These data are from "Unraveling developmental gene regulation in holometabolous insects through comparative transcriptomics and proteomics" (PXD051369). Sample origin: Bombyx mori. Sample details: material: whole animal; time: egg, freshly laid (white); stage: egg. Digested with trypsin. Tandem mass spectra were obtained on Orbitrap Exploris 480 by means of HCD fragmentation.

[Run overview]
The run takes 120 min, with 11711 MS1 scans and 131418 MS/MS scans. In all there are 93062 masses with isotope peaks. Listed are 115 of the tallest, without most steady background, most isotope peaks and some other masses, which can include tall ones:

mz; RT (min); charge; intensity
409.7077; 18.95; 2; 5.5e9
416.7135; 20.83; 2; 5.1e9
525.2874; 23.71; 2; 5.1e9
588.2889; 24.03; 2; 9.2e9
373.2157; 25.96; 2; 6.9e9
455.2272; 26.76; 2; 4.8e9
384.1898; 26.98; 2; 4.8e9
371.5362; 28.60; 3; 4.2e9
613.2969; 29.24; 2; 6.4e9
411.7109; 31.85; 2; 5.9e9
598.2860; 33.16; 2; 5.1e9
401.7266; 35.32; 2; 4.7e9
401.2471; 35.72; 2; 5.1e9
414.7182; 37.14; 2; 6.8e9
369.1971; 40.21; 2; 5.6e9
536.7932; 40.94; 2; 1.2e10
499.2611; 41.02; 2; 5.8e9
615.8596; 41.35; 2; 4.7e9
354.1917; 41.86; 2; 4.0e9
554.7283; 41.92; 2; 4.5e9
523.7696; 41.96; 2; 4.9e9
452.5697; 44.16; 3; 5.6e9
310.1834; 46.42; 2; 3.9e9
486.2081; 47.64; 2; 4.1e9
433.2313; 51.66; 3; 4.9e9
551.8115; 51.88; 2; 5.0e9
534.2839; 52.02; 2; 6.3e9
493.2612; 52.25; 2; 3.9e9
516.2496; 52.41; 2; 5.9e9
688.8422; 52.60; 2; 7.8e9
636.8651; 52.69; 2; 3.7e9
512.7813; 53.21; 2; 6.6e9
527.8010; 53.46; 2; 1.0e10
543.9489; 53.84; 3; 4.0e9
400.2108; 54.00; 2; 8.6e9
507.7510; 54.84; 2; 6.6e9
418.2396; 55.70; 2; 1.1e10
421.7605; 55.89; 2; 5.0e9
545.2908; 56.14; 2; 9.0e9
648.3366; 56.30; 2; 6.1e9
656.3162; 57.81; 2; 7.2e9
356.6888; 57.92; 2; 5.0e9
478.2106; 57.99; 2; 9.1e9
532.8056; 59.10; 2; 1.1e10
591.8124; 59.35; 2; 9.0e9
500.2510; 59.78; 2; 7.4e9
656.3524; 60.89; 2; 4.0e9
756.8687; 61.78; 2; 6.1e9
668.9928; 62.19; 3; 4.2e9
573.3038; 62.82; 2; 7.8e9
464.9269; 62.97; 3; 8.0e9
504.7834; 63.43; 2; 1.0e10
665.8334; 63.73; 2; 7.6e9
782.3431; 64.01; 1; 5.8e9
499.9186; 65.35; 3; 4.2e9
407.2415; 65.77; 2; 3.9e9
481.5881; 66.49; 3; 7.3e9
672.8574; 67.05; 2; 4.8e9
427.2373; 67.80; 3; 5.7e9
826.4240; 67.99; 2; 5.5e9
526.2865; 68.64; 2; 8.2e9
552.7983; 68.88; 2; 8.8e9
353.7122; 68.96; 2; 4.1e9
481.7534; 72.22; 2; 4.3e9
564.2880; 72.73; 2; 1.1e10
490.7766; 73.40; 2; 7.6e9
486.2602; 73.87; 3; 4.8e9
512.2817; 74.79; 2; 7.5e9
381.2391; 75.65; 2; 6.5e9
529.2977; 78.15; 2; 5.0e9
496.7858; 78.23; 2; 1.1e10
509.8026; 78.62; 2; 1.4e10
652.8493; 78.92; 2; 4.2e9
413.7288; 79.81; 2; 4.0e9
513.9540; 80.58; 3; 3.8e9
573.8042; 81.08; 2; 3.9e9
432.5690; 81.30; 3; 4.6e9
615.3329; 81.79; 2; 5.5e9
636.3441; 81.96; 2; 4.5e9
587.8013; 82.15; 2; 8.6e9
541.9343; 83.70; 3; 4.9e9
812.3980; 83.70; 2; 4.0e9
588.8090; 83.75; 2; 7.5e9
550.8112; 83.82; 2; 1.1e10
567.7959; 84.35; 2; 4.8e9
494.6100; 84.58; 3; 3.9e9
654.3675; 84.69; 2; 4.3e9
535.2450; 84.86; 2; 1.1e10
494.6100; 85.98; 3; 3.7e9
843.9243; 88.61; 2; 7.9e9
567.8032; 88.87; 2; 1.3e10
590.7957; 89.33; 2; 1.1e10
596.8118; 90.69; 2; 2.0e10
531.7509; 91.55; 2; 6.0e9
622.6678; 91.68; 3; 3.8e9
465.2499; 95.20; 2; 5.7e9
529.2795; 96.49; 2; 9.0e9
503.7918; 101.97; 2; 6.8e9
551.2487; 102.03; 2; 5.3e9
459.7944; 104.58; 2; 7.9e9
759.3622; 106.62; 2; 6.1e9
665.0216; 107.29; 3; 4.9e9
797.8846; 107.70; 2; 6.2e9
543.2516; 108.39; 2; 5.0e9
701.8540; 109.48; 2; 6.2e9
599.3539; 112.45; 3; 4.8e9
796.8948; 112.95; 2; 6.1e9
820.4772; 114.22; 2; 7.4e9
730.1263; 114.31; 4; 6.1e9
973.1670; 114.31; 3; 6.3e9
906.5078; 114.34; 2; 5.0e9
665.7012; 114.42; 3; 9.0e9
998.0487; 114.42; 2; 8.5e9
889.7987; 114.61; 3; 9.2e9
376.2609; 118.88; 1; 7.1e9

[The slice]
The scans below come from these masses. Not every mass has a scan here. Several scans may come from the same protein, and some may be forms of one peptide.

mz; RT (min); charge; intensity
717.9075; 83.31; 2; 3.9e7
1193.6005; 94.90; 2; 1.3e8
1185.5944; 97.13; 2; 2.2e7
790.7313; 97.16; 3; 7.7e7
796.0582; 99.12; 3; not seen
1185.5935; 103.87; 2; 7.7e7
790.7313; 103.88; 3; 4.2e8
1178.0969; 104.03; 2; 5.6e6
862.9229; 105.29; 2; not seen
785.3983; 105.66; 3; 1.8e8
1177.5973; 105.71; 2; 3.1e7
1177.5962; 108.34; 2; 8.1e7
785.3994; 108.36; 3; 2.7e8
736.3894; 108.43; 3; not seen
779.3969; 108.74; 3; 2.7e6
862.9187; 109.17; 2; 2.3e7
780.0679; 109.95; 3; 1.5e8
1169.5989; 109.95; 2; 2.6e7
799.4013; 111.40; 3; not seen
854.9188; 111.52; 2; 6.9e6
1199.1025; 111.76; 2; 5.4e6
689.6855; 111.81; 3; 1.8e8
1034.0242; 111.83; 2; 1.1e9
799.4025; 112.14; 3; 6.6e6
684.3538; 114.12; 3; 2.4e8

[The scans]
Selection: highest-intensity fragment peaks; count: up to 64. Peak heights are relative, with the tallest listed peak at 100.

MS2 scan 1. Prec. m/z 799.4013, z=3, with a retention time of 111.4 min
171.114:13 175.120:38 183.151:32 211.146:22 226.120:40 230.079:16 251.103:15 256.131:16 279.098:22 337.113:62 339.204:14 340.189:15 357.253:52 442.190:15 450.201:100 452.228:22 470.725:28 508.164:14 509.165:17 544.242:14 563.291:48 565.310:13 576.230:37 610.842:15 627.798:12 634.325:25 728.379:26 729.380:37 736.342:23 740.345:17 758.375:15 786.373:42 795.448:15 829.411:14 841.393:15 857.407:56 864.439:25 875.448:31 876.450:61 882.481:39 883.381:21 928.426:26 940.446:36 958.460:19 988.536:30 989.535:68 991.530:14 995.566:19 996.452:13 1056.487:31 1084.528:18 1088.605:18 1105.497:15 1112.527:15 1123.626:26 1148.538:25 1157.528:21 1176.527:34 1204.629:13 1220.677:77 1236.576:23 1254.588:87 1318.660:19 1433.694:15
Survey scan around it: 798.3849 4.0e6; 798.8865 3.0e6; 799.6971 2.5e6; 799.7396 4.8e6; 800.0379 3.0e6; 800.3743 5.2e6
Potential peptides:
  [Acetyl]-MRDMPIATM[Oxidation]APGALSFYQPLK - 0.85
Source protein: Vitellogenin (VG, Q27309)
Labelled peaks: 1220.677 y11+, 857.407 b7+, 357.253 y3+, 786.373 b6+, 226.120 int APG, 882.481 y7+, 576.230 b4+, 940.446 b8-H2O+, 1176.527 b10+, 470.725 b8-H2O++, 1123.626 y10+, 1148.538 a10+, 995.566 y8+, 958.460 b8+, 1105.497 b9+, 795.448 y6+, 1112.527 b10-CH4SO+, 758.375 a6+, 610.842 y11++, 339.204 int QPL, 544.242 b9-H2O++, 829.411 a7+

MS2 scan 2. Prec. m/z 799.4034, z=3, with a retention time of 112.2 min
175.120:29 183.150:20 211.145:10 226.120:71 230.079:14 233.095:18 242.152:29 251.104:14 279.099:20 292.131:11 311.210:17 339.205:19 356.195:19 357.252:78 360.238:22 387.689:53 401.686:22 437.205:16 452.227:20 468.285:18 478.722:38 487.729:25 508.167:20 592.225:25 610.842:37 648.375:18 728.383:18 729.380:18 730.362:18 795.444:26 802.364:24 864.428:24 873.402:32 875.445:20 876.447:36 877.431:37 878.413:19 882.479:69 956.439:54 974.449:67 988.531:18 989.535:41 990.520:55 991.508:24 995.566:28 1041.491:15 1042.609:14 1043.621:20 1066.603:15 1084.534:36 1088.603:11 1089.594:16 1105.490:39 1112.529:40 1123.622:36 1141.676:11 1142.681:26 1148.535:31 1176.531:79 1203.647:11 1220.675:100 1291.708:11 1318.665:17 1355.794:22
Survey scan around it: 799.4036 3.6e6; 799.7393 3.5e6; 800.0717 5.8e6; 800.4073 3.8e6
Potential peptides:
  [Acetyl]-M[Oxidation]RDMPIATMAPGALSFYQPLK - 0.45
  [Acetyl]-MRDM[Oxidation]PIATMAPGALSFYQPLK - 0.40
The fragments leave the site open.
Source protein: Vitellogenin (VG, Q27309)
Labelled peaks under the best match: 1220.675 y11+, 1176.531 b10+, 357.252 y3+, 226.120 int QP, 882.479 y7+, 974.449 b8+, 1112.529 b10-CH4SO+, 1105.490 b9+, 478.722 b8-H2O++, 610.842 y11++, 1123.622 y10+, 873.402 b7+, 1148.535 a10+, 242.152 int GAL, 995.566 y8+, 795.444 y6+, 487.729 b8++, 592.225 b4+, 802.364 b6+, 401.686 b6++, 183.150 int PI-CO, 339.205 int QPL, 648.375 y5+, 468.285 y4-NH3+, 233.095 int TM, 437.205 b7++, 1066.603 y9+, 1041.491 b9-CH4SO+, 1291.708 y12+, 292.131 int YQ, 1203.647 y11-NH3+, 211.145 int PI

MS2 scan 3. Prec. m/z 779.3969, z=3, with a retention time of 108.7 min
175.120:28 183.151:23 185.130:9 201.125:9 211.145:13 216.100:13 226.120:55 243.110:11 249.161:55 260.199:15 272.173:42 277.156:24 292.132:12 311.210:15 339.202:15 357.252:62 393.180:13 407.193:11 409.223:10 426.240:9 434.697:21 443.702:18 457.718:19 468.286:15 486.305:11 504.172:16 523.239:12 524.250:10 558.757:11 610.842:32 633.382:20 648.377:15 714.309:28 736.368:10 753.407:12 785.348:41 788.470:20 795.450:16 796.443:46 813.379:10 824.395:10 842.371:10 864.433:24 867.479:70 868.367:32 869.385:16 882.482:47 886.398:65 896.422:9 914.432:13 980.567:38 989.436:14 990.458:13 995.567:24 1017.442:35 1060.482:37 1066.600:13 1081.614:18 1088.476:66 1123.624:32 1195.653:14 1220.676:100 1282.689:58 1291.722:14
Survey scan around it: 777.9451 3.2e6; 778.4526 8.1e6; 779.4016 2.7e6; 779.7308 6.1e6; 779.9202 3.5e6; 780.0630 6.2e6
Potential peptides:
  MRD[Dehydrated]M[Oxidation]PIATMAPGALSFYQPLK - 0.45
  M[Oxidation]RD[Dehydrated]MPIATMAPGALSFYQPLK - 0.35
The fragments leave the site open.
Source protein: Vitellogenin (VG, Q27309), if the peptide is right
Labelled peaks under the best match: 1220.676 y11+, 357.252 y3+, 226.120 int APG, 882.482 y7+, 610.842 y11++, 1123.624 y10+, 995.567 y8+, 457.718 b8++, 795.450 y6+, 648.377 y5+, 260.199 y2+, 468.286 y4-NH3+, 339.202 int QPL, 1291.722 y12+, 914.432 b8+, 1066.600 y9+, 753.407 y14-H2O++, 523.239 b9++, 407.193 b7++, 558.757 b10++, 813.379 b7+, 896.422 b8-H2O+, 426.240 int PGALS

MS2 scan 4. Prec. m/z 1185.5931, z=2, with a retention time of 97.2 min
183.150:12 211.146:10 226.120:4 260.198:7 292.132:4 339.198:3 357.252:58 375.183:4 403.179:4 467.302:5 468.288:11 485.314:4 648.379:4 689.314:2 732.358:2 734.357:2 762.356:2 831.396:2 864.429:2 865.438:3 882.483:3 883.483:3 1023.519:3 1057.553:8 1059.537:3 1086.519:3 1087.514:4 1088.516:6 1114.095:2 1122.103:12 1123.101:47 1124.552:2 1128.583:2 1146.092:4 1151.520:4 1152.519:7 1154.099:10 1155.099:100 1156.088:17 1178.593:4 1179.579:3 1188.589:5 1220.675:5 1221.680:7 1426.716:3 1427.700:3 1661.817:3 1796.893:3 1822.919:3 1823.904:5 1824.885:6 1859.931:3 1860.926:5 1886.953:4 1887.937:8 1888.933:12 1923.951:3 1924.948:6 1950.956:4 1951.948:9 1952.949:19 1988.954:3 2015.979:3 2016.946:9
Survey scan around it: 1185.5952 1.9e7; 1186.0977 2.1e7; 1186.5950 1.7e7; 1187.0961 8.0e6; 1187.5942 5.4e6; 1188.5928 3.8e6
Relative to scan 1, this peptide measures about 26.01 Da lighter. Recurring here: scan 1's y3+, y7+ and y11+. Shifted by that mass: scan 1's b7+ to 831.396.
Potential peptides:
  MRDM[Oxidation]PIATM[Oxidation]APGALSFYQPLK - 0.55
  M[Oxidation]RDMPIATM[Oxidation]APGALSFYQPLK - 0.35
The fragments leave the site open.
Source protein: Vitellogenin (VG, Q27309)
Labelled peaks under the best match: 357.252 y3+, 1952.949 y18-NH3+ 2nd isotope, 468.288 y4-NH3+, 1951.948 y18-NH3+ isotope, 260.198 y2+, 467.302 y4-H2O+, 1220.675 y11+, 648.379 y5+, 375.183 a3+, 1950.956 y18-NH3+, 226.120 int APG, 403.179 b3+, 485.314 y4+, 865.438 y7-NH3+, 1086.519 b10-CH4SO+, 882.483 y7+, 831.396 b7+

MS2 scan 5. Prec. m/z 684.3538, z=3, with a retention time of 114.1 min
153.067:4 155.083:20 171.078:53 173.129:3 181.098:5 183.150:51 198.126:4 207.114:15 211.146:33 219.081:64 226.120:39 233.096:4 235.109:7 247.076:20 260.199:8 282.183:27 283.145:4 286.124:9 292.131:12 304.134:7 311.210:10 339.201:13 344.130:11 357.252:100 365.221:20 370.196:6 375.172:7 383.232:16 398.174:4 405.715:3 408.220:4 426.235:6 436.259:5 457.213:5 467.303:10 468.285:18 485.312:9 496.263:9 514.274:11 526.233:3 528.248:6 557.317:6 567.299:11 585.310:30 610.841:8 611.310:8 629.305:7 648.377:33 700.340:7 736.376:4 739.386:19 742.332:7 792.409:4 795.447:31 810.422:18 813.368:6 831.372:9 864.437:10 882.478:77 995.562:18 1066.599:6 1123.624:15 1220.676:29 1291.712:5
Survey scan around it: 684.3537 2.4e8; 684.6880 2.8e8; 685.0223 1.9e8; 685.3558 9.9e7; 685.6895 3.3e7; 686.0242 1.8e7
Compared with scan 1, the neutral mass is about 345.14 Da lighter. Recurring here: scan 1's y3+, y6+, y7+, y8+, y10+, y11+ and y11++. Shifted by that mass: scan 1's b10+ to 831.372 (b8+ here).
Potential peptides:
  DMPIATMAPGALSFYQPLK - 0.99
Source protein: Vitellogenin (VG, Q27309)
Labelled peaks: 357.252 y3+, 882.478 y7+, 219.081 a2+, 183.150 int PI-CO, 226.120 int QP, 211.146 int PI, 648.377 y5+, 795.447 y6+, 585.310 int PIATMA, 1220.676 y11+, 282.183 int PIA, 155.083 int PG, 247.076 b2+, 995.562 y8+, 468.285 y4-NH3+, 383.232 int PIAT, 1123.624 y10+, 207.114 int SF-CO, 292.131 int YQ, 344.130 b3+, 514.274 int PIATM, 467.303 y4-H2O+, 286.124 int ATM-H2O, 485.312 y4+, 831.372 b8+, 610.841 y11++, 260.199 y2+, 235.109 int SF, 629.305 b6+, 742.332 b7-H2O+, 304.134 int ATM, 375.172 int ATMA, 426.235 int PGALS, 813.368 b8-H2O+, 1066.599 y9+, 528.248 b5+, 457.213 b4+, 1291.712 y12+, 233.096 int TM, 198.126 int QP-CO, 398.174 int SFY, 526.233 int SFYQ

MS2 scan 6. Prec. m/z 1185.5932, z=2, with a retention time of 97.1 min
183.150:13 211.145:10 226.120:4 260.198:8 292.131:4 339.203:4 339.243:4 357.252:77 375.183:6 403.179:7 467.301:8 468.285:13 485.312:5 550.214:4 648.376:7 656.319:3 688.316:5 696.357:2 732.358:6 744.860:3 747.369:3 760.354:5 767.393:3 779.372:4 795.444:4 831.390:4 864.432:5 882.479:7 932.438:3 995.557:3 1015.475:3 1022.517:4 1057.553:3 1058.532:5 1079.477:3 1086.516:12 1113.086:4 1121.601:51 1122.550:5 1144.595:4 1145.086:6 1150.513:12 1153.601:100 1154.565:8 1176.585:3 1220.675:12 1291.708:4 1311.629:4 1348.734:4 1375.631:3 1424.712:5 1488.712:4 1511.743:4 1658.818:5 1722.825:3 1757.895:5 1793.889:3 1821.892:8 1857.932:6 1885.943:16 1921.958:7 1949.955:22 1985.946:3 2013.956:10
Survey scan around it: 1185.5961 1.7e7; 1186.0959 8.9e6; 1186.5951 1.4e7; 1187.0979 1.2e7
Against scan 1, the neutral mass is about 26.01 Da lighter. Recurring here: that scan's y3+, y6+, y7+, y8+ and y11+. Shifted by that mass: scan 1's b4+ to 550.214, b6+ to 760.354, b7+ to 831.390, b8+ to 932.438, b9+ to 1079.477.
Potential peptides:
  MRDM[Oxidation]PIATM[Oxidation]APGALSFYQPLK - 0.90
  M[Oxidation]RDMPIATM[Oxidation]APGALSFYQPLK - 0.10
The fragments leave the site open.
Source protein: Vitellogenin (VG, Q27309)
Labelled peaks under the best match: 1153.601 parent-CH4SO++, 357.252 y3+, 183.150 int PI-CO, 468.285 y4-NH3+, 1150.513 b10+, 1086.516 b10-CH4SO+, 1220.675 y11+, 211.145 int PI, 467.301 y4-H2O+, 260.198 y2+, 648.376 y5+, 403.179 b3+, 882.479 y7+, 375.183 a3+, 732.358 a6+, 1424.712 b14-CH4SO+, 760.354 b6+, 485.312 y4+, 688.316 b13++, 1658.818 b16-CH4SO+, 831.390 b7+, 795.444 y6+, 779.372 b15-H2O++, 292.131 int YQ, 339.203 int QPL, 1311.629 b13-CH4SO+, 550.214 b4+, 226.120 int QP, 1488.712 b14+, 1511.743 b15-CH4SO+, 339.243 y3-H2O+, 1291.708 y12+, 1079.477 b9+, 1375.631 b13+, 744.860 b14++, 1176.585 parent-H2O++, 1015.475 b9-CH4SO+, 995.557 y8+, 1722.825 b16+, 767.393 b7-CH4SO+, 932.438 b8+, 696.357 b6-CH4SO+

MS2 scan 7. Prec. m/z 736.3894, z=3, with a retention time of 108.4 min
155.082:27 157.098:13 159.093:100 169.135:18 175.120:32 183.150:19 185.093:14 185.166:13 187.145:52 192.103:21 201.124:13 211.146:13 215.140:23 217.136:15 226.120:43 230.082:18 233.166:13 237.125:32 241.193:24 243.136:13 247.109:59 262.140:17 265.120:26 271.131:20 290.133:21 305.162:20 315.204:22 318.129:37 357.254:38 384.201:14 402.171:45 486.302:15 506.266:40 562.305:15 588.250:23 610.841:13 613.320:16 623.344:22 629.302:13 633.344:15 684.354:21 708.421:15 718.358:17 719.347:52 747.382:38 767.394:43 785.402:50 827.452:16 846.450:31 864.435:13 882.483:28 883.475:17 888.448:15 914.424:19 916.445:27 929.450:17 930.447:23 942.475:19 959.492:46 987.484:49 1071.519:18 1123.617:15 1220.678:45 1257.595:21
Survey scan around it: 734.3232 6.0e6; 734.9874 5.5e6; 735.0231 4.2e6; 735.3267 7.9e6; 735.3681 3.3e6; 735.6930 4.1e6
Against scan 5, this peptide measures about 156.11 Da heavier. The peaks in common include that scan's y3+, y7+, y10+, y11+ and y11++. Moved by the same mass: that scan's b4+ to 613.320 (b5+ here), b5+ to 684.354 (b6+ here), b6+ to 785.402 (b7+ here), b8+ to 987.484 (b9+ here).
Potential peptides:
  RDMPIATMAPGALSFYQPLK - 0.90
Source protein: Vitellogenin (VG, Q27309)
Labelled peaks: 785.402 b7+, 987.484 b9+, 959.492 a9+, 1220.678 y11+, 226.120 int APG, 767.394 b7-H2O+, 357.254 y3+, 882.483 y7+, 916.445 b8+, 684.354 b6+, 613.320 b5+, 888.448 a8+, 1123.617 y10+, 384.201 b7-H2O++, 610.841 y11++

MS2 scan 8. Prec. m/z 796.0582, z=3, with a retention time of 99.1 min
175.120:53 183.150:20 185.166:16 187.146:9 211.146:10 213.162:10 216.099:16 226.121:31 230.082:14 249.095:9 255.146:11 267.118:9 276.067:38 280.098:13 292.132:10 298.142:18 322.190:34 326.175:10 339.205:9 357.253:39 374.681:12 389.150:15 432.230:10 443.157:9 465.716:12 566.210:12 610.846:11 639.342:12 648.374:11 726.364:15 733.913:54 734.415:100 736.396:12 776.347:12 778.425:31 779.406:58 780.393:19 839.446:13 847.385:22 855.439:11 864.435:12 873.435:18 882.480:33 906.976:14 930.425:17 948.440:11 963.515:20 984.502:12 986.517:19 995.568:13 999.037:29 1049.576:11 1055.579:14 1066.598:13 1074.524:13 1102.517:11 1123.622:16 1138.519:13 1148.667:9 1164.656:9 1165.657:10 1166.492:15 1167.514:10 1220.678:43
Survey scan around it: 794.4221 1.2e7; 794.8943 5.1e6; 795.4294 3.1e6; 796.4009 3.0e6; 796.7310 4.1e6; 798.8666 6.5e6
Against scan 6, this peptide measures about 15.98 Da heavier. Recurring here: that scan's y3+, y5+, y7+, y8+ and y11+. Shifted by that mass: scan 6's b6+ to 776.347, b7+ to 847.385, b8+ to 948.440.
Potential peptides:
  MRDM[Dioxidation]PIATM[Oxidation]APGALSFYQPLK - 0.60
  M[Dioxidation]RDMPIATM[Oxidation]APGALSFYQPLK - 0.30
The fragments leave the site open.
Source protein: Vitellogenin (VG, Q27309)
Labelled peaks under the best match: 1220.678 y11+, 357.253 y3+, 882.480 y7+, 226.121 int APG, 778.425 y6-NH3+, 847.385 b7+, 930.425 b8-H2O+, 1123.622 y10+, 995.568 y8+, 1066.598 y9+, 776.347 b6+, 465.716 b8-H2O++, 566.210 b4+, 1102.517 b10-CH4SO+, 948.440 b8+, 610.846 y11++, 648.374 y5+, 1049.576 y9-NH3+, 339.205 int QPL

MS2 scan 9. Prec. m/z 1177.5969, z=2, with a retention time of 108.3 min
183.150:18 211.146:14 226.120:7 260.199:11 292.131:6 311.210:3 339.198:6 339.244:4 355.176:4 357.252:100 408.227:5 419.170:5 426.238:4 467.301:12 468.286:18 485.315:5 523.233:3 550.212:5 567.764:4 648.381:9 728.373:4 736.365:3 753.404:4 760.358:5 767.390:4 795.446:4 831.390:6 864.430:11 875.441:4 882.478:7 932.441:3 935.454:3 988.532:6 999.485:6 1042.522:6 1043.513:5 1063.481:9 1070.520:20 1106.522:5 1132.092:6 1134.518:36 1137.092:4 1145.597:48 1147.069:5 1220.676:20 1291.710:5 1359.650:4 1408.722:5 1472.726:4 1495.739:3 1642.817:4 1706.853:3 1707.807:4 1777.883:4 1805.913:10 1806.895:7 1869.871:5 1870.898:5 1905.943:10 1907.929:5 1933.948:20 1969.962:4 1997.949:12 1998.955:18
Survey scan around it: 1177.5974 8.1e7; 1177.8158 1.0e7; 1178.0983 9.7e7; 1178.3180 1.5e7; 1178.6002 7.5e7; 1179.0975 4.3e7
Relative to scan 6, the neutral mass is about 15.99 Da lighter. Shared peaks include that scan's y2+, y3+, y4+, y5+, y6+, y7+, y11+ and y12+. Moved by the same mass: scan 6's b9+ to 1063.481, b10+ to 1134.518, b13+ to 1359.650, b14+ to 1472.726.
Potential peptides:
  M[Oxidation]RDMPIATMAPGALSFYQPLK - 0.95
  MRDM[Oxidation]PIATMAPGALSFYQPLK - 0.05
The fragments leave the site open.
Source protein: Vitellogenin (VG, Q27309)
Labelled peaks under the best match: 357.252 y3+, 1145.597 parent-CH4SO++, 1134.518 b10+, 1220.676 y11+, 1070.520 b10-CH4SO+, 1933.948 b18-CH4SO+, 468.286 y4-NH3+, 183.150 int PI-CO, 1998.955 b18+ isotope, 211.146 int PI, 1997.949 b18+, 467.301 y4-H2O+, 260.199 y2+, 648.381 y5+, 1063.481 b9+, 882.478 y7+, 226.120 int QP, 831.390 b7+, 292.131 int YQ, 999.485 b18++, 550.212 b4+, 1291.710 y12+, 1408.722 b14-CH4SO+, 1106.522 a10+, 485.315 y4+, 1869.871 b17+, 419.170 b3+, 760.358 b6+, 426.238 int PGALS, 1472.726 b14+, 767.390 b7-CH4SO+, 795.446 y6+, 753.404 y14-H2O++, 1359.650 b13+, 1642.817 b16-CH4SO+, 355.176 b3-CH4SO+, 339.244 y3-H2O+, 567.764 b10++, 932.441 b8+, 935.454 b17++

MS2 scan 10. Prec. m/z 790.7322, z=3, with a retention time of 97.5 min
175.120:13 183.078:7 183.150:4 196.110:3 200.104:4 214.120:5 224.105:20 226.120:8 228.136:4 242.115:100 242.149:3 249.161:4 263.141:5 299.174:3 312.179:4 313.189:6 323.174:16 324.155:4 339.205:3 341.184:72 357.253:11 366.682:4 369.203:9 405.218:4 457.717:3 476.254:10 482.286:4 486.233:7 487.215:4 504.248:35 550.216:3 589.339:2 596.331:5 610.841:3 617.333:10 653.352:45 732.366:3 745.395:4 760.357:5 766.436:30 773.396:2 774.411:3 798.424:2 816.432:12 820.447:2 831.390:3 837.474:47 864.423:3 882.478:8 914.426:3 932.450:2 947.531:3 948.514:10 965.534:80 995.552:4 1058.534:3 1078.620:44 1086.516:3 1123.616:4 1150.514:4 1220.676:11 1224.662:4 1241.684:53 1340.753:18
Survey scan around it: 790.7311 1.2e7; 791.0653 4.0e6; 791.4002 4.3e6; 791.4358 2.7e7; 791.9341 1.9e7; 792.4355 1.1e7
Same neutral mass as scan 6, in a different charge state and at about the same time. A modification may sit on another residue here, which would move the fragments between the two sites. The peaks in common include that scan's b4+, b6+, b7+, b10+, y3+, y7+ and y11+.
Potential peptides:
  M[Oxidation]RDMPIATM[Oxidation]APGALSFYQPLK - 0.55
  MRDM[Oxidation]PIATM[Oxidation]APGALSFYQPLK - 0.35
The fragments leave the site open.
Source protein: Vitellogenin (VG, Q27309)
Labelled peaks under the best match: 1220.676 y11+, 357.253 y3+, 882.478 y7+, 760.357 b6+, 1123.616 y10+, 1150.514 b10+, 550.216 b4+, 914.426 b8-H2O+, 1086.516 b10-CH4SO+, 457.717 b8-H2O++, 831.390 b7+, 610.841 y11++

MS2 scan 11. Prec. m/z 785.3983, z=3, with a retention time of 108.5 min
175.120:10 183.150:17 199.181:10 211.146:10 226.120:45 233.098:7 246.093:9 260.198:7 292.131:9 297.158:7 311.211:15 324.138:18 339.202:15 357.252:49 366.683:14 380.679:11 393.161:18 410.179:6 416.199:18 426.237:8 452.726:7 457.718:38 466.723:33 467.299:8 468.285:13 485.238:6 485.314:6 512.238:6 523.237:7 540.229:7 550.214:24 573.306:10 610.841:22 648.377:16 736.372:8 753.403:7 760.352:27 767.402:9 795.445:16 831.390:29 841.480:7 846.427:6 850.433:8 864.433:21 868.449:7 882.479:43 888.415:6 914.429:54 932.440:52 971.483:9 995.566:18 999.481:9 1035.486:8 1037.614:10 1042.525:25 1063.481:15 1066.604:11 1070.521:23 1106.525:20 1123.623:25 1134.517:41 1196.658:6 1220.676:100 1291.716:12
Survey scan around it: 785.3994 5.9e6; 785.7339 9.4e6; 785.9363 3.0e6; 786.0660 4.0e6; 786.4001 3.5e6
Same neutral mass as scan 9, at another charge and at about the same time. The peaks in common include scan 9's y2+, y3+, y4+, y5+, y6+, y7+, y11+ and y12+.
Potential peptides:
  M[Oxidation]RDMPIATMAPGALSFYQPLK - 0.60
  MRDM[Oxidation]PIATMAPGALSFYQPLK - 0.40
The fragments leave the site open.
Source protein: Vitellogenin (VG, Q27309)
Labelled peaks under the best match: 1220.676 y11+, 914.429 b8-H2O+, 932.440 b8+, 357.252 y3+, 226.120 int QP, 882.479 y7+, 1134.517 b10+, 457.718 b8-H2O++, 466.723 b8++, 831.390 b7+, 760.352 b6+, 1123.623 y10+, 550.214 b4+, 1070.521 b10-CH4SO+, 610.841 y11++, 1106.525 a10+, 324.138 b5++, 995.566 y8+, 416.199 b7++, 183.150 int PI-CO, 648.377 y5+, 795.445 y6+, 339.202 int QPL, 1063.481 b9+, 468.285 y4-NH3+, 1291.716 y12+, 1066.604 y9+, 380.679 b6++, 573.306 int PGALSF, 211.146 int PI, 999.481 b18++, 292.131 int YQ, 426.237 int PGALS, 1035.486 a9+, 467.299 y4-H2O+, 523.237 b9-H2O++, 260.198 y2+, 233.098 int TM, 753.403 y14-H2O++, 297.158 int APGA, 485.314 y4+

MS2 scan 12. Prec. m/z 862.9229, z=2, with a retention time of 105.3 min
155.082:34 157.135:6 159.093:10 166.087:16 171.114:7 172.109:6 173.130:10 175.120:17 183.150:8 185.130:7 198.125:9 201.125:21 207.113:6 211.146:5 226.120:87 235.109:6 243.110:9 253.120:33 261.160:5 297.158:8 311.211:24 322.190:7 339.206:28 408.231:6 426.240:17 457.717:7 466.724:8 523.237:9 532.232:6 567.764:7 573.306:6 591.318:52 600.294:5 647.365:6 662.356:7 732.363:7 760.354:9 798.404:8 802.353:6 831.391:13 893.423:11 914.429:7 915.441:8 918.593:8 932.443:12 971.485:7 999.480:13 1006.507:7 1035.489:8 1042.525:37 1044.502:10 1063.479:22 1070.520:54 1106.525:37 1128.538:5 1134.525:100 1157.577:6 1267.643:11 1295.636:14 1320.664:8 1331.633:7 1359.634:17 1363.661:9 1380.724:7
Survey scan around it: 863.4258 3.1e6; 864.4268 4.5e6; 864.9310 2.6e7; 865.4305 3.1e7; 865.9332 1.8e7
Against scan 9, the neutral mass is about 629.35 Da lighter. Recurring here: scan 9's b6+, b7+, b8+, b9+, b10+, b10++ and b13+. Shifted by that mass: scan 9's y11+ to 591.318 (y6+ here), y12+ to 662.356 (y7+ here).
Potential peptides:
  MRDM[Oxidation]PIATMAPGALSF - 0.50
  M[Oxidation]RDMPIATMAPGALSF - 0.35
The fragments leave the site open.
Source protein: Vitellogenin (VG, Q27309)
Labelled peaks under the best match: 1134.525 b10+, 226.120 int APG, 1070.520 b10-CH4SO+, 591.318 y6+, 1106.525 a10+, 253.120 y2+, 339.206 int PGAL, 1063.479 b9+, 1359.634 b13+, 426.240 int PGALS, 166.087 y1+, 1295.636 b13-CH4SO+, 831.391 b7+, 999.480 b9-CH4SO+, 932.443 b8+, 760.354 b6+, 523.237 b9-H2O++, 466.724 b8++, 297.158 int APGA, 1035.489 a9+, 662.356 y7+, 914.429 b8-H2O+, 567.764 b10++, 732.363 a6+, 1331.633 a13+, 457.717 b8-H2O++, 235.109 y2-H2O+, 573.306 y6-H2O+

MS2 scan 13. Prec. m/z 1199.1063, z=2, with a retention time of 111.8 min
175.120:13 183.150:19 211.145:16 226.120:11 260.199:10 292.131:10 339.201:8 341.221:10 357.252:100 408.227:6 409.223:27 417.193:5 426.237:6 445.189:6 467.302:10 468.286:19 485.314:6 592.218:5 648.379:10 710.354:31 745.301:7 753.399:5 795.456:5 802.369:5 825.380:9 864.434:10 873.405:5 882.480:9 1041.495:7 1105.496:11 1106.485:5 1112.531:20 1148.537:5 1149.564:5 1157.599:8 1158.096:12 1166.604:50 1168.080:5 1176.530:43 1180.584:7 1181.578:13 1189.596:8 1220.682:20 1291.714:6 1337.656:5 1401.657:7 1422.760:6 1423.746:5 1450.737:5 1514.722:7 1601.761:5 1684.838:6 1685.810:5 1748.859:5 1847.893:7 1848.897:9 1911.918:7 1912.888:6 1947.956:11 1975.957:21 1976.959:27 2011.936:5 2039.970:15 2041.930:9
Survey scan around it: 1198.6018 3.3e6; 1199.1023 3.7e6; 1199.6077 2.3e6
Potential peptides:
  [Carbamyl]-M[Oxidation]RDMPIATMAPGALSFYQPLK - 0.30
  [Carbamyl]-MRDM[Oxidation]PIATMAPGALSFYQPLK - 0.05
The fragments leave the site open.
Source protein: Vitellogenin (VG, Q27309), if the peptide is right
Labelled peaks under the best match: 357.252 y3+, 1976.959 b18-CH4SO+, 1220.682 y11+, 468.286 y4-NH3+, 226.120 int APG, 467.302 y4-H2O+, 260.199 y2+, 648.379 y5+, 882.480 y7+, 1848.897 b17-CH4SO+, 1912.888 b17+, 426.237 int PGALS, 485.314 y4+, 1291.714 y12+, 1422.760 y13+, 1106.485 b9+, 753.399 y14-H2O++, 795.456 y6+

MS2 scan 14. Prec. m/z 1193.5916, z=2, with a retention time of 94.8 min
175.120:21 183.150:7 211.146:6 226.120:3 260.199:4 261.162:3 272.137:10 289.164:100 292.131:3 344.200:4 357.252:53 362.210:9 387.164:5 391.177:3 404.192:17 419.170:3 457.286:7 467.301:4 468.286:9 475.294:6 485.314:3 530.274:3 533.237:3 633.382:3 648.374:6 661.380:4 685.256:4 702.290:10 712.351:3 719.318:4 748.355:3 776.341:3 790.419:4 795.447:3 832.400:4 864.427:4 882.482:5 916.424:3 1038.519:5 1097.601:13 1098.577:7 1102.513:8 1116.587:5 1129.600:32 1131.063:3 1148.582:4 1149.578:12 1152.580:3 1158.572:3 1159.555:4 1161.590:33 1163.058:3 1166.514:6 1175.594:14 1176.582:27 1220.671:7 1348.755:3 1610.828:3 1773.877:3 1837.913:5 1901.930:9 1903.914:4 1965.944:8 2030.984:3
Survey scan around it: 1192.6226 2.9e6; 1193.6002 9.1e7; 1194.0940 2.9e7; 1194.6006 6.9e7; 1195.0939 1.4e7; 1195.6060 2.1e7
Potential peptides:
  M[Dioxidation]RDMPIATM[Oxidation]APGALSFYQPLK - 0.35
  MRDM[Dioxidation]PIATM[Oxidation]APGALSFYQPLK - 0.05
The fragments leave the site open.
Source protein: Vitellogenin (VG, Q27309), if the peptide is right
Labelled peaks under the best match: 357.252 y3+, 1161.590 parent-CH4SO++, 468.286 y4-NH3+, 1102.513 b10-CH4SO+, 1965.944 b18-CH4SO+, 1220.671 y11+, 648.374 y5+, 1166.514 b10+, 882.482 y7+, 467.301 y4-H2O+, 260.199 y2+, 485.314 y4+, 748.355 a6+, 776.341 b6+, 795.447 y6+, 1610.828 y15+

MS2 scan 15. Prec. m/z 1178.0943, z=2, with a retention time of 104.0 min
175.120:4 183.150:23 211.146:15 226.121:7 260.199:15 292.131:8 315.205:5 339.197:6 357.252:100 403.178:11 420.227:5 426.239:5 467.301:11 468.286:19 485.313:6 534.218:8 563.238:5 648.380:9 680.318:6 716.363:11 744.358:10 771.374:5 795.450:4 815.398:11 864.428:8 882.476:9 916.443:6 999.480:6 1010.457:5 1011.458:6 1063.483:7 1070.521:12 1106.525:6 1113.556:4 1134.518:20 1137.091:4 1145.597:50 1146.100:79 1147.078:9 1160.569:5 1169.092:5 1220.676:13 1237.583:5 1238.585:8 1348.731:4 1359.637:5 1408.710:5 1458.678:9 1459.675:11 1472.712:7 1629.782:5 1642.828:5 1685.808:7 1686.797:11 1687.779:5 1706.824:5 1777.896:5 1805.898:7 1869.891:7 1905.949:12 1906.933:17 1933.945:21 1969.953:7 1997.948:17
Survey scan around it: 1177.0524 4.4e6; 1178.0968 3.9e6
Potential peptides:
  MRDMPIATM[Oxidation]APGALSFYQPLK with an M+1 precursor - 0.99
Source protein: Vitellogenin (VG, Q27309)
Labelled peaks: 357.252 y3+, 1146.100 parent-CH4SO++ isotope, 1145.597 parent-CH4SO++, 183.150 int PI-CO, 1933.945 b18-CH4SO+, 1134.518 b10+, 468.286 y4-NH3+, 1997.948 b18+, 211.146 int PI, 260.199 y2+, 1220.676 y11+, 1070.521 b10-CH4SO+, 716.363 a6+, 815.398 b7+, 467.301 y4-H2O+, 403.178 b3+, 744.358 b6+, 882.476 y7+, 648.380 y5+, 534.218 b4+, 292.131 int YQ, 1869.891 b17+, 1969.953 a18+, 226.121 int QP, 1063.483 b9+, 1472.712 b14+, 916.443 b8+, 485.313 y4+, 1106.525 a10+, 680.318 b13++, 999.480 b18++, 1169.092 parent-NH3++, 426.239 int PGALS, 1706.824 b16+, 1408.710 b14-CH4SO+, 1359.637 b13+, 1642.828 b16-CH4SO+, 771.374 b15-H2O++, 795.450 y6+

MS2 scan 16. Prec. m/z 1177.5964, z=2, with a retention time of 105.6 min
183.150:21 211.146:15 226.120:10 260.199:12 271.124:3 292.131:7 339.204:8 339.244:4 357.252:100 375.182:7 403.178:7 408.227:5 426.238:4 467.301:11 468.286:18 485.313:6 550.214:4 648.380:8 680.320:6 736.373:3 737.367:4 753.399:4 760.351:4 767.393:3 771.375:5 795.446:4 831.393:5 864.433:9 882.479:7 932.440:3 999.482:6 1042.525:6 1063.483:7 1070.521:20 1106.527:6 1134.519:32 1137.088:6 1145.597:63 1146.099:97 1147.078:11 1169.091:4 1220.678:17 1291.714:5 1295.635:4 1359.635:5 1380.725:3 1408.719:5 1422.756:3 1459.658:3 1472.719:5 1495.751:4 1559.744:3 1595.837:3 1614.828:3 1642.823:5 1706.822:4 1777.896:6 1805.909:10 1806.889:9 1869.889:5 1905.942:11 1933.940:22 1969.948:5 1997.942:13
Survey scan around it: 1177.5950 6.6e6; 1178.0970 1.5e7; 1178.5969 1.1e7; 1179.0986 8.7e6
Same precursor as scan 9, but 3 min earlier. A modification may sit on another residue here, which would move the fragments between the two sites. Shared peaks include that scan's y2+, y3+, y4+, y5+, y6+, y7+, y11+ and y12+.
Potential peptides:
  MRDM[Oxidation]PIATMAPGALSFYQPLK - 0.95
Source protein: Vitellogenin (VG, Q27309)
Labelled peaks: 357.252 y3+, 1146.099 parent-CH4SO++ isotope, 1145.597 parent-CH4SO++, 1134.519 b10+, 1933.940 b18-CH4SO+, 183.150 int PI-CO, 1070.521 b10-CH4SO+, 468.286 y4-NH3+, 1220.678 y11+, 211.146 int PI, 1997.942 b18+, 260.199 y2+, 467.301 y4-H2O+, 226.120 int QP, 648.380 y5+, 339.204 int QPL, 882.479 y7+, 375.182 a3+, 403.178 b3+, 1063.483 b9+, 292.131 int YQ, 485.313 y4+, 999.482 b18++, 680.320 b13++, 1106.527 a10+, 1869.889 b17+, 1359.635 b13+, 1291.714 y12+, 1472.719 b14+, 1408.719 b14-CH4SO+, 1642.823 b16-CH4SO+, 831.393 b7+, 1969.948 a18+, 771.375 b15-H2O++, 795.446 y6+, 426.238 int PGALS, 1169.091 parent-NH3++, 760.351 b6+, 550.214 b4+, 339.244 y3-H2O+, 1706.822 b16+, 1295.635 b13-CH4SO+, 753.399 y14-H2O++, 1495.751 b15-CH4SO+, 767.393 b7-CH4SO+, 1559.744 b15+, 271.124 b2-NH3+, 932.440 b8+, 1422.756 y13+

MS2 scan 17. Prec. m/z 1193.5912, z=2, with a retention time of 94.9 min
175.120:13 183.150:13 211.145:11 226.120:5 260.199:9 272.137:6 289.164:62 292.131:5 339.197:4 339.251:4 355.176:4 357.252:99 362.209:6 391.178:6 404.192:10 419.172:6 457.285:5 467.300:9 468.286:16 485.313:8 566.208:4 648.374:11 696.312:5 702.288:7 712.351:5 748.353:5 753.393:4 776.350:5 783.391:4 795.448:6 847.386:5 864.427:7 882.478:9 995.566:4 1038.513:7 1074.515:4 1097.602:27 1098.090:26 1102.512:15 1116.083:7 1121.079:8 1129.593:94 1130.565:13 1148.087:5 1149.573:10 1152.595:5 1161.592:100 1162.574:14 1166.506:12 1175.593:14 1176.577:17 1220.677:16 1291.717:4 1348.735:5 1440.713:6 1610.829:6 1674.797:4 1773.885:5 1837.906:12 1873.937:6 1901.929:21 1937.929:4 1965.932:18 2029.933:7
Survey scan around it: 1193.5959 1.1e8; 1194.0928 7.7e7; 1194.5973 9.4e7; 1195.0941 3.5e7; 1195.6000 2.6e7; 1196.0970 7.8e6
Relative to scan 6, the neutral mass is about 16.00 Da heavier. Shared peaks include that scan's y3+, y4+, y5+, y6+, y7+, y8+, y11+ and y12+. Moved by the same mass, divided by the ion's charge: scan 6's b4+ to 566.208, b6+ to 776.350, b7+ to 847.386, b10+ to 1166.506, b13++ to 696.312.
Potential peptides:
  M[Dioxidation]RDMPIATM[Oxidation]APGALSFYQPLK - 0.60
  MRDM[Dioxidation]PIATM[Oxidation]APGALSFYQPLK - 0.25
The fragments leave the site open.
Source protein: Vitellogenin (VG, Q27309)
Labelled peaks under the best match: 1161.592 parent-CH4SO++, 357.252 y3+, 1965.932 b18-CH4SO+, 1220.677 y11+, 468.286 y4-NH3+, 1102.512 b10-CH4SO+, 1166.506 b10+, 648.374 y5+, 260.199 y2+, 467.300 y4-H2O+, 882.478 y7+, 485.313 y4+, 2029.933 b18+, 795.448 y6+, 1610.829 y15+, 1440.713 b14-CH4SO+, 696.312 b13++, 847.386 b7+, 748.353 a6+, 776.350 b6+, 226.120 int APG, 1291.717 y12+, 995.566 y8+, 566.208 b4+

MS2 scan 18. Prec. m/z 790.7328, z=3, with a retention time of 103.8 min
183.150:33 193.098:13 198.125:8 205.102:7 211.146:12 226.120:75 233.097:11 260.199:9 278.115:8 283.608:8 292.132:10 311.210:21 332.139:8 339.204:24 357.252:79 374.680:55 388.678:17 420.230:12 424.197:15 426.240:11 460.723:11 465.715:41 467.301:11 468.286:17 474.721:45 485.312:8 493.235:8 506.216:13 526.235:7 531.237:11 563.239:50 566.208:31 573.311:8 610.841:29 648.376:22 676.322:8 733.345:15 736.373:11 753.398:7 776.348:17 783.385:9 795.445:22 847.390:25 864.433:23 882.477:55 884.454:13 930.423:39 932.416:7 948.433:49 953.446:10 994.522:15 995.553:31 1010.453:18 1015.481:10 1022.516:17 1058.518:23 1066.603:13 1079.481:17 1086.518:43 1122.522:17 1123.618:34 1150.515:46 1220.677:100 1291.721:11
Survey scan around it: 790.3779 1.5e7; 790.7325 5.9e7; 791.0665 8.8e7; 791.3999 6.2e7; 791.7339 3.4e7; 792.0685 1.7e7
Same neutral mass as scan 6, in a different charge state, but 7 min later. A modification may sit on another residue here, which would move the fragments between the two sites. Shared peaks include scan 6's y2+, y3+, y4+, y5+, y6+, y7+, y11+ and y12+.
Potential peptides:
  M[Oxidation]RDM[Oxidation]PIATMAPGALSFYQPLK - 0.99
Source protein: Vitellogenin (VG, Q27309)
Labelled peaks: 1220.677 y11+, 357.252 y3+, 226.120 int QP, 882.477 y7+, 948.433 b8+, 1150.515 b10+, 474.721 b8++, 1086.518 b10-CH4SO+, 465.715 b8-H2O++, 930.423 b8-H2O+, 1123.618 y10+, 183.150 int PI-CO, 566.208 b4+, 610.841 y11++, 847.390 b7+, 339.204 int QPL, 795.445 y6+, 648.376 y5+, 468.286 y4-NH3+, 1122.522 a10+, 776.348 b6+, 1079.481 b9+, 388.678 b6++, 424.197 b7++, 1066.603 y9+, 211.146 int PI, 467.301 y4-H2O+, 426.240 int PGALS, 1291.721 y12+, 233.097 int TM, 531.237 b9-H2O++, 1015.481 b9-CH4SO+, 292.132 int YQ, 783.385 b7-CH4SO+, 260.199 y2+, 485.312 y4+, 573.311 int PGALSF, 283.608 b4++, 198.125 int QP-CO, 332.139 b5++, 526.235 int SFYQ, 205.102 int TM-CO, 753.398 y14-H2O++

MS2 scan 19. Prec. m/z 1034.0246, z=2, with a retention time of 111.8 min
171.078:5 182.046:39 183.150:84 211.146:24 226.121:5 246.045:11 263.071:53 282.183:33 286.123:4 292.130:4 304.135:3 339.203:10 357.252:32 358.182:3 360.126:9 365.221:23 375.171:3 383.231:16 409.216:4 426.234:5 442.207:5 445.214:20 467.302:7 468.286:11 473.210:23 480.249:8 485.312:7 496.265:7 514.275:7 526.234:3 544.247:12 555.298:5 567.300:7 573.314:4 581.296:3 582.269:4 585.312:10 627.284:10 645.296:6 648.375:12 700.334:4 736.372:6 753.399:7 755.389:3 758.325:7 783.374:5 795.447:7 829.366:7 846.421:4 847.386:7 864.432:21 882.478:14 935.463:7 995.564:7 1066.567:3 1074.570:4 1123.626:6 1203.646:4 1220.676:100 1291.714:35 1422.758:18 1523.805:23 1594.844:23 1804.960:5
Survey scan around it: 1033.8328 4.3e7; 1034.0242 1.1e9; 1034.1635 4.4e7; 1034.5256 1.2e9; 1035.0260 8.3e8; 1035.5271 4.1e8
Against scan 5, the neutral mass is about 16.00 Da heavier. The peaks in common include that scan's y4+, y5+, y6+, y7+, y8+, y10+, y11+ and y12+. Moved by the same mass: that scan's b2+ to 263.071, b3+ to 360.126, b4+ to 473.210, b5+ to 544.247, b6+ to 645.296.
Potential peptides:
  DM[Oxidation]PIATMAPGALSFYQPLK - 0.99
Source protein: Vitellogenin (VG, Q27309)
Labelled peaks: 1220.676 y11+, 183.150 int PI-CO, 263.071 b2+, 1291.714 y12+, 282.183 int PIA, 357.252 y3+, 211.146 int PI, 1523.805 y14+, 1594.844 y15+, 473.210 b4+, 445.214 a4+, 1422.758 y13+, 383.231 int PIAT, 882.478 y7+, 648.375 y5+, 544.247 b5+, 468.286 y4-NH3+, 585.312 int PIATMA, 627.284 b6-H2O+, 339.203 int QPL, 360.126 b3+, 480.249 b5-CH4SO+, 485.312 y4+, 829.366 b8-H2O+, 758.325 b7-H2O+, 467.302 y4-H2O+, 514.275 int PIATM, 753.399 y14-H2O++, 995.564 y8+, 795.447 y6+, 645.296 b6+, 1123.626 y10+, 226.121 int QP, 783.374 b8-CH4SO+, 1203.646 y11-NH3+, 286.123 int ATM-H2O, 292.130 int YQ, 526.234 b5-H2O+, 304.135 int ATM, 358.182 int M[Oxidation]PI, 375.171 int ATMA, 581.296 b6-CH4SO+

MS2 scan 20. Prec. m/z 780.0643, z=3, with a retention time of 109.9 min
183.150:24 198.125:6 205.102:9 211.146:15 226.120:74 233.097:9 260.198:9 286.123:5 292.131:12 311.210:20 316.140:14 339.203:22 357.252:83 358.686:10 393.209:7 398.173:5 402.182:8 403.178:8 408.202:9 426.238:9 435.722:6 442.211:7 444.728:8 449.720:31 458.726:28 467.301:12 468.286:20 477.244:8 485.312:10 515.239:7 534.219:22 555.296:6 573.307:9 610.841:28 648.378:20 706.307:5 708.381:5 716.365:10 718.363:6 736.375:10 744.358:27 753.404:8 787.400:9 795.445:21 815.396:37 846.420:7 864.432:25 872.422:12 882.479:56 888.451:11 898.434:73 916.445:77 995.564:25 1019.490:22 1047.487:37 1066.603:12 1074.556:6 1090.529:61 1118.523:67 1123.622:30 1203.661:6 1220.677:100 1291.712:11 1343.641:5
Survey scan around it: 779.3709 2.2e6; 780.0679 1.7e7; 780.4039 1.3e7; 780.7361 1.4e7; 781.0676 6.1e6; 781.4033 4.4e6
Against scan 16, the neutral mass is about 16.01 Da lighter. Shared peaks include that scan's y2+, y3+, y4+, y5+, y6+, y7+, y11+ and y12+. Shifted by that mass: that scan's b4+ to 534.219, b6+ to 744.358, b7+ to 815.396, b8+ to 916.445, b9+ to 1047.487.
Potential peptides:
  MRDMPIATMAPGALSFYQPLK - 0.99
Source protein: Vitellogenin (VG, Q27309)
Labelled peaks: 1220.677 y11+, 357.252 y3+, 916.445 b8+, 226.120 int QP, 898.434 b8-H2O+, 1118.523 b10+, 1090.529 a10+, 882.479 y7+, 815.396 b7+, 1047.487 b9+, 449.720 b8-H2O++, 1123.622 y10+, 610.841 y11++, 458.726 b8++, 744.358 b6+, 995.564 y8+, 183.150 int PI-CO, 339.203 int QPL, 1019.490 a9+, 534.219 b4+, 795.445 y6+, 468.286 y4-NH3+, 648.378 y5+, 211.146 int PI, 316.140 b5++, 467.301 y4-H2O+, 1066.603 y9+, 292.131 int YQ, 888.451 a8+, 1291.712 y12+, 485.312 y4+, 716.365 a6+, 426.238 int PGALS, 408.202 b7++, 205.102 int TM-CO, 260.198 y2+, 573.307 int PGALSF, 787.400 a7+, 233.097 int TM, 753.404 y14-H2O++, 403.178 b3+, 515.239 b9-H2O++, 198.125 int QP-CO, 1343.641 b13+, 398.173 int SFY

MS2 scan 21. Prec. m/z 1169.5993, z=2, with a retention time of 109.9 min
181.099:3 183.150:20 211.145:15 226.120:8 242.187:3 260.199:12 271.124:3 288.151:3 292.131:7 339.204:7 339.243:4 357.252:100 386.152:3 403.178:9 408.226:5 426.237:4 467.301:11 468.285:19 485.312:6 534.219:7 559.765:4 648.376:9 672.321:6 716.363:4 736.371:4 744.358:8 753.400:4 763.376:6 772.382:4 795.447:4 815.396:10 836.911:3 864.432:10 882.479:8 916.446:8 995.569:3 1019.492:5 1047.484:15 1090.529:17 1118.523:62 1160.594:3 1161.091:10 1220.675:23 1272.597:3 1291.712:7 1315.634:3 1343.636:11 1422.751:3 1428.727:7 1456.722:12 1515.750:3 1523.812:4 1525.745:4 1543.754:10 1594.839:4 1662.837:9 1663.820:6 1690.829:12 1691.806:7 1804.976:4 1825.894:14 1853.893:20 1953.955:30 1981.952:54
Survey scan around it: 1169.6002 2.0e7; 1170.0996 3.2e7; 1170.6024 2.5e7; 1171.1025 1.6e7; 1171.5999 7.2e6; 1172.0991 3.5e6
The same neutral mass as scan 20, at another charge and at about the same time. Shared peaks include scan 20's y3+, y4+, y5+, y6+, y7+, y8+, y11+ and y12+.
Potential peptides:
  MRDMPIATMAPGALSFYQPLK - 0.99
Source protein: Vitellogenin (VG, Q27309)
Labelled peaks: 357.252 y3+, 1118.523 b10+, 1981.952 b18+, 1953.955 a18+, 1220.675 y11+, 183.150 int PI-CO, 1853.893 b17+, 468.285 y4-NH3+, 1090.529 a10+, 1047.484 b9+, 211.145 int PI, 1825.894 a17+, 1690.829 b16+, 260.199 y2+, 1456.722 b14+, 1343.636 b13+, 467.301 y4-H2O+, 815.396 b7+, 1543.754 b15+, 1161.091 parent-NH3++, 1662.837 a16+, 648.376 y5+, 403.178 b3+, 744.358 b6+, 226.120 int QP, 882.479 y7+, 916.446 b8+, 1291.712 y12+, 1428.727 a14+, 534.219 b4+, 292.131 int YQ, 339.204 int QPL, 485.312 y4+, 763.376 b15-H2O++, 672.321 b13++, 1019.492 a9+, 559.765 b10++, 426.237 int PGALS, 1525.745 b15-H2O+, 795.447 y6+, 339.243 y3-H2O+, 753.400 y14-H2O++, 716.363 a6+, 772.382 b15++, 1523.812 y14+, 1594.839 y15+, 1804.976 y17+, 1160.594 parent-H2O++, 836.911 b16-H2O++, 1272.597 b12+, 386.152 b3-NH3+, 995.569 y8+, 271.124 b2-NH3+, 1422.751 y13+, 1315.634 a13+, 242.187 y2-H2O+, 288.151 b2+, 1515.750 a15+

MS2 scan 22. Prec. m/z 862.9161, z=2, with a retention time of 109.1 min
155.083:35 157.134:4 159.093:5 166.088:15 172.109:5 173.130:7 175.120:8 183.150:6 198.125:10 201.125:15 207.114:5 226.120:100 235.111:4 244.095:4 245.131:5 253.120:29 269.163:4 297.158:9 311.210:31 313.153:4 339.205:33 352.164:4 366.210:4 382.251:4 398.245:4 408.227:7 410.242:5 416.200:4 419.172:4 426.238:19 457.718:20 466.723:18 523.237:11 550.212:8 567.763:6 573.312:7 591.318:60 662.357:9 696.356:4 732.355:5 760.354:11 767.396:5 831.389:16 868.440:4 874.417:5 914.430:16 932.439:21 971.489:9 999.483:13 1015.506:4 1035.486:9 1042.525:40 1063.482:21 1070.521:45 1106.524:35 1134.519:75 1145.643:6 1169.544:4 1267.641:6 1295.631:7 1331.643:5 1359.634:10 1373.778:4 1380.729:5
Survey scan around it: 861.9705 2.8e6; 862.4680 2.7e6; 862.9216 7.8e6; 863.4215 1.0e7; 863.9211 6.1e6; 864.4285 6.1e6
Against scan 16, the neutral mass is about 629.36 Da lighter. Shared peaks include that scan's b4+, b6+, b7+, b8+, b9+, b10+ and b13+. Shifted by that mass: scan 16's y6+ to 166.088 (y1+ here), y7+ to 253.120 (y2+ here), y11+ to 591.318 (y6+ here), y12+ to 662.357 (y7+ here).
Potential peptides:
  M[Oxidation]RDMPIATMAPGALSF - 0.90
  MRDM[Oxidation]PIATMAPGALSF - 0.10
The fragments leave the site open.
Source protein: Vitellogenin (VG, Q27309)
Labelled peaks under the best match: 226.120 int APG, 1134.519 b10+, 591.318 y6+, 1070.521 b10-CH4SO+, 1106.524 a10+, 339.205 int PGAL, 253.120 y2+, 932.439 b8+, 1063.482 b9+, 457.718 b8-H2O++, 426.238 int PGALS, 466.723 b8++, 914.430 b8-H2O+, 831.389 b7+, 166.088 y1+, 999.483 b9-CH4SO+, 523.237 b9-H2O++, 760.354 b6+, 1359.634 b13+, 662.357 y7+, 297.158 int APGA, 1035.486 a9+, 550.212 b4+, 1295.631 b13-CH4SO+, 573.312 y6-H2O+, 567.763 b10++, 1331.643 a13+, 767.396 b7-CH4SO+, 732.355 a6+, 696.356 b6-CH4SO+, 419.172 b3+, 868.440 b8-CH4SO+, 235.111 y2-H2O+

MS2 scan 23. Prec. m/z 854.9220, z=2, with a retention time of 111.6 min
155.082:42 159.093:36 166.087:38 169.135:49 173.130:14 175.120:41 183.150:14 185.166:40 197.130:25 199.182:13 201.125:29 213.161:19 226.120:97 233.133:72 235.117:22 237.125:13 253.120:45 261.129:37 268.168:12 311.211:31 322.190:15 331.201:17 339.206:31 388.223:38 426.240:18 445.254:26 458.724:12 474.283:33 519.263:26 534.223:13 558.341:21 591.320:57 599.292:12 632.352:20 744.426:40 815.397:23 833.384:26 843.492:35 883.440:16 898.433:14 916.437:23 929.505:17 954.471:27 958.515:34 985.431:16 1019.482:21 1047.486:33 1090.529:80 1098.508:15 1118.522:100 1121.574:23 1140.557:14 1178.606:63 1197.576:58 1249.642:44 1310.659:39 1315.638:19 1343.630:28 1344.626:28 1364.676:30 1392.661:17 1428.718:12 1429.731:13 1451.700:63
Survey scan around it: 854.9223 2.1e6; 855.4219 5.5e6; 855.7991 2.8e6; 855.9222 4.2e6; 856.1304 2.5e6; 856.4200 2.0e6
Against scan 22, the neutral mass is about 15.99 Da lighter. Recurring here: scan 22's y1+, y2+ and y6+. Moved by the same mass, divided by the ion's charge: that scan's b4+ to 534.223, b7+ to 815.397, b8+ to 916.437, b8++ to 458.724, b9+ to 1047.486.
Potential peptides:
  MRDMPIATMAPGALSF - 0.99
Source protein: Vitellogenin (VG, Q27309)
Labelled peaks: 1118.522 b10+, 226.120 int APG, 1090.529 a10+, 1197.576 b11-H2O+, 591.320 y6+, 253.120 y2+, 166.087 y1+, 1047.486 b9+, 339.206 int PGAL, 1344.626 b13+ isotope, 1343.630 b13+, 815.397 b7+, 916.437 b8+, 1315.638 a13+, 426.240 int PGALS, 898.433 b8-H2O+, 534.223 b4+, 458.724 b8++, 599.292 b11-H2O++

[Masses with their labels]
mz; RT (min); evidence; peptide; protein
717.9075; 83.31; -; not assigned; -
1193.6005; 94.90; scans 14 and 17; M[Dioxidation]RDMPIATM[Oxidation]APGALSFYQPLK (site uncertain); VG
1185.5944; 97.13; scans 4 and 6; MRDM[Oxidation]PIATM[Oxidation]APGALSFYQPLK (site uncertain); VG
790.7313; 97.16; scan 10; M[Oxidation]RDMPIATM[Oxidation]APGALSFYQPLK (site uncertain); VG
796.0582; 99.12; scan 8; MRDM[Dioxidation]PIATM[Oxidation]APGALSFYQPLK (site uncertain); VG
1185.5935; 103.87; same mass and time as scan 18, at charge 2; M[Oxidation]RDM[Oxidation]PIATMAPGALSFYQPLK; VG
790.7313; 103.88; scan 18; M[Oxidation]RDM[Oxidation]PIATMAPGALSFYQPLK; VG
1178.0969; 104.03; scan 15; MRDMPIATM[Oxidation]APGALSFYQPLK with an M+1 precursor; VG
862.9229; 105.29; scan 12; MRDM[Oxidation]PIATMAPGALSF (site uncertain); VG
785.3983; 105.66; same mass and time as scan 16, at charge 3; MRDM[Oxidation]PIATMAPGALSFYQPLK; VG
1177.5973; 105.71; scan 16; MRDM[Oxidation]PIATMAPGALSFYQPLK; VG
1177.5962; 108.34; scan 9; M[Oxidation]RDMPIATMAPGALSFYQPLK (site uncertain); VG
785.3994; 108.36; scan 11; M[Oxidation]RDMPIATMAPGALSFYQPLK (site uncertain); VG
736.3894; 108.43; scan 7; RDMPIATMAPGALSFYQPLK; VG
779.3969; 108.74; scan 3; MRD[Dehydrated]M[Oxidation]PIATMAPGALSFYQPLK (only a guess); VG, if the peptide is right
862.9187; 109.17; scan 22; M[Oxidation]RDMPIATMAPGALSF (site uncertain); VG
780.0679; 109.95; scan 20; MRDMPIATMAPGALSFYQPLK; VG
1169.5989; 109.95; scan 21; MRDMPIATMAPGALSFYQPLK; VG
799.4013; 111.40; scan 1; [Acetyl]-MRDMPIATM[Oxidation]APGALSFYQPLK; VG
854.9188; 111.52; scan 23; MRDMPIATMAPGALSF; VG
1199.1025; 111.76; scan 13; [Carbamyl]-M[Oxidation]RDMPIATMAPGALSFYQPLK (only a guess); VG, if the peptide is right
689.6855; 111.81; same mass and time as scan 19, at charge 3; DM[Oxidation]PIATMAPGALSFYQPLK; VG
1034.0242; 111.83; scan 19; DM[Oxidation]PIATMAPGALSFYQPLK; VG
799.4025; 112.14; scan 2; [Acetyl]-M[Oxidation]RDMPIATMAPGALSFYQPLK (site uncertain); VG
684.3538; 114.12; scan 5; DMPIATMAPGALSFYQPLK; VG

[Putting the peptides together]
- Scans 1, 2, 4, 5, 6, 7, 8, 9, 10, 11, 12, 15, 16, 17, 18, 19, 20, 21, 22 and 23: 4 peptides of Vitellogenin (VG, Q27309). These scans cover residues 1413-1433 of its 1782 residues. Scans 3, 13 and 14 may belong here too.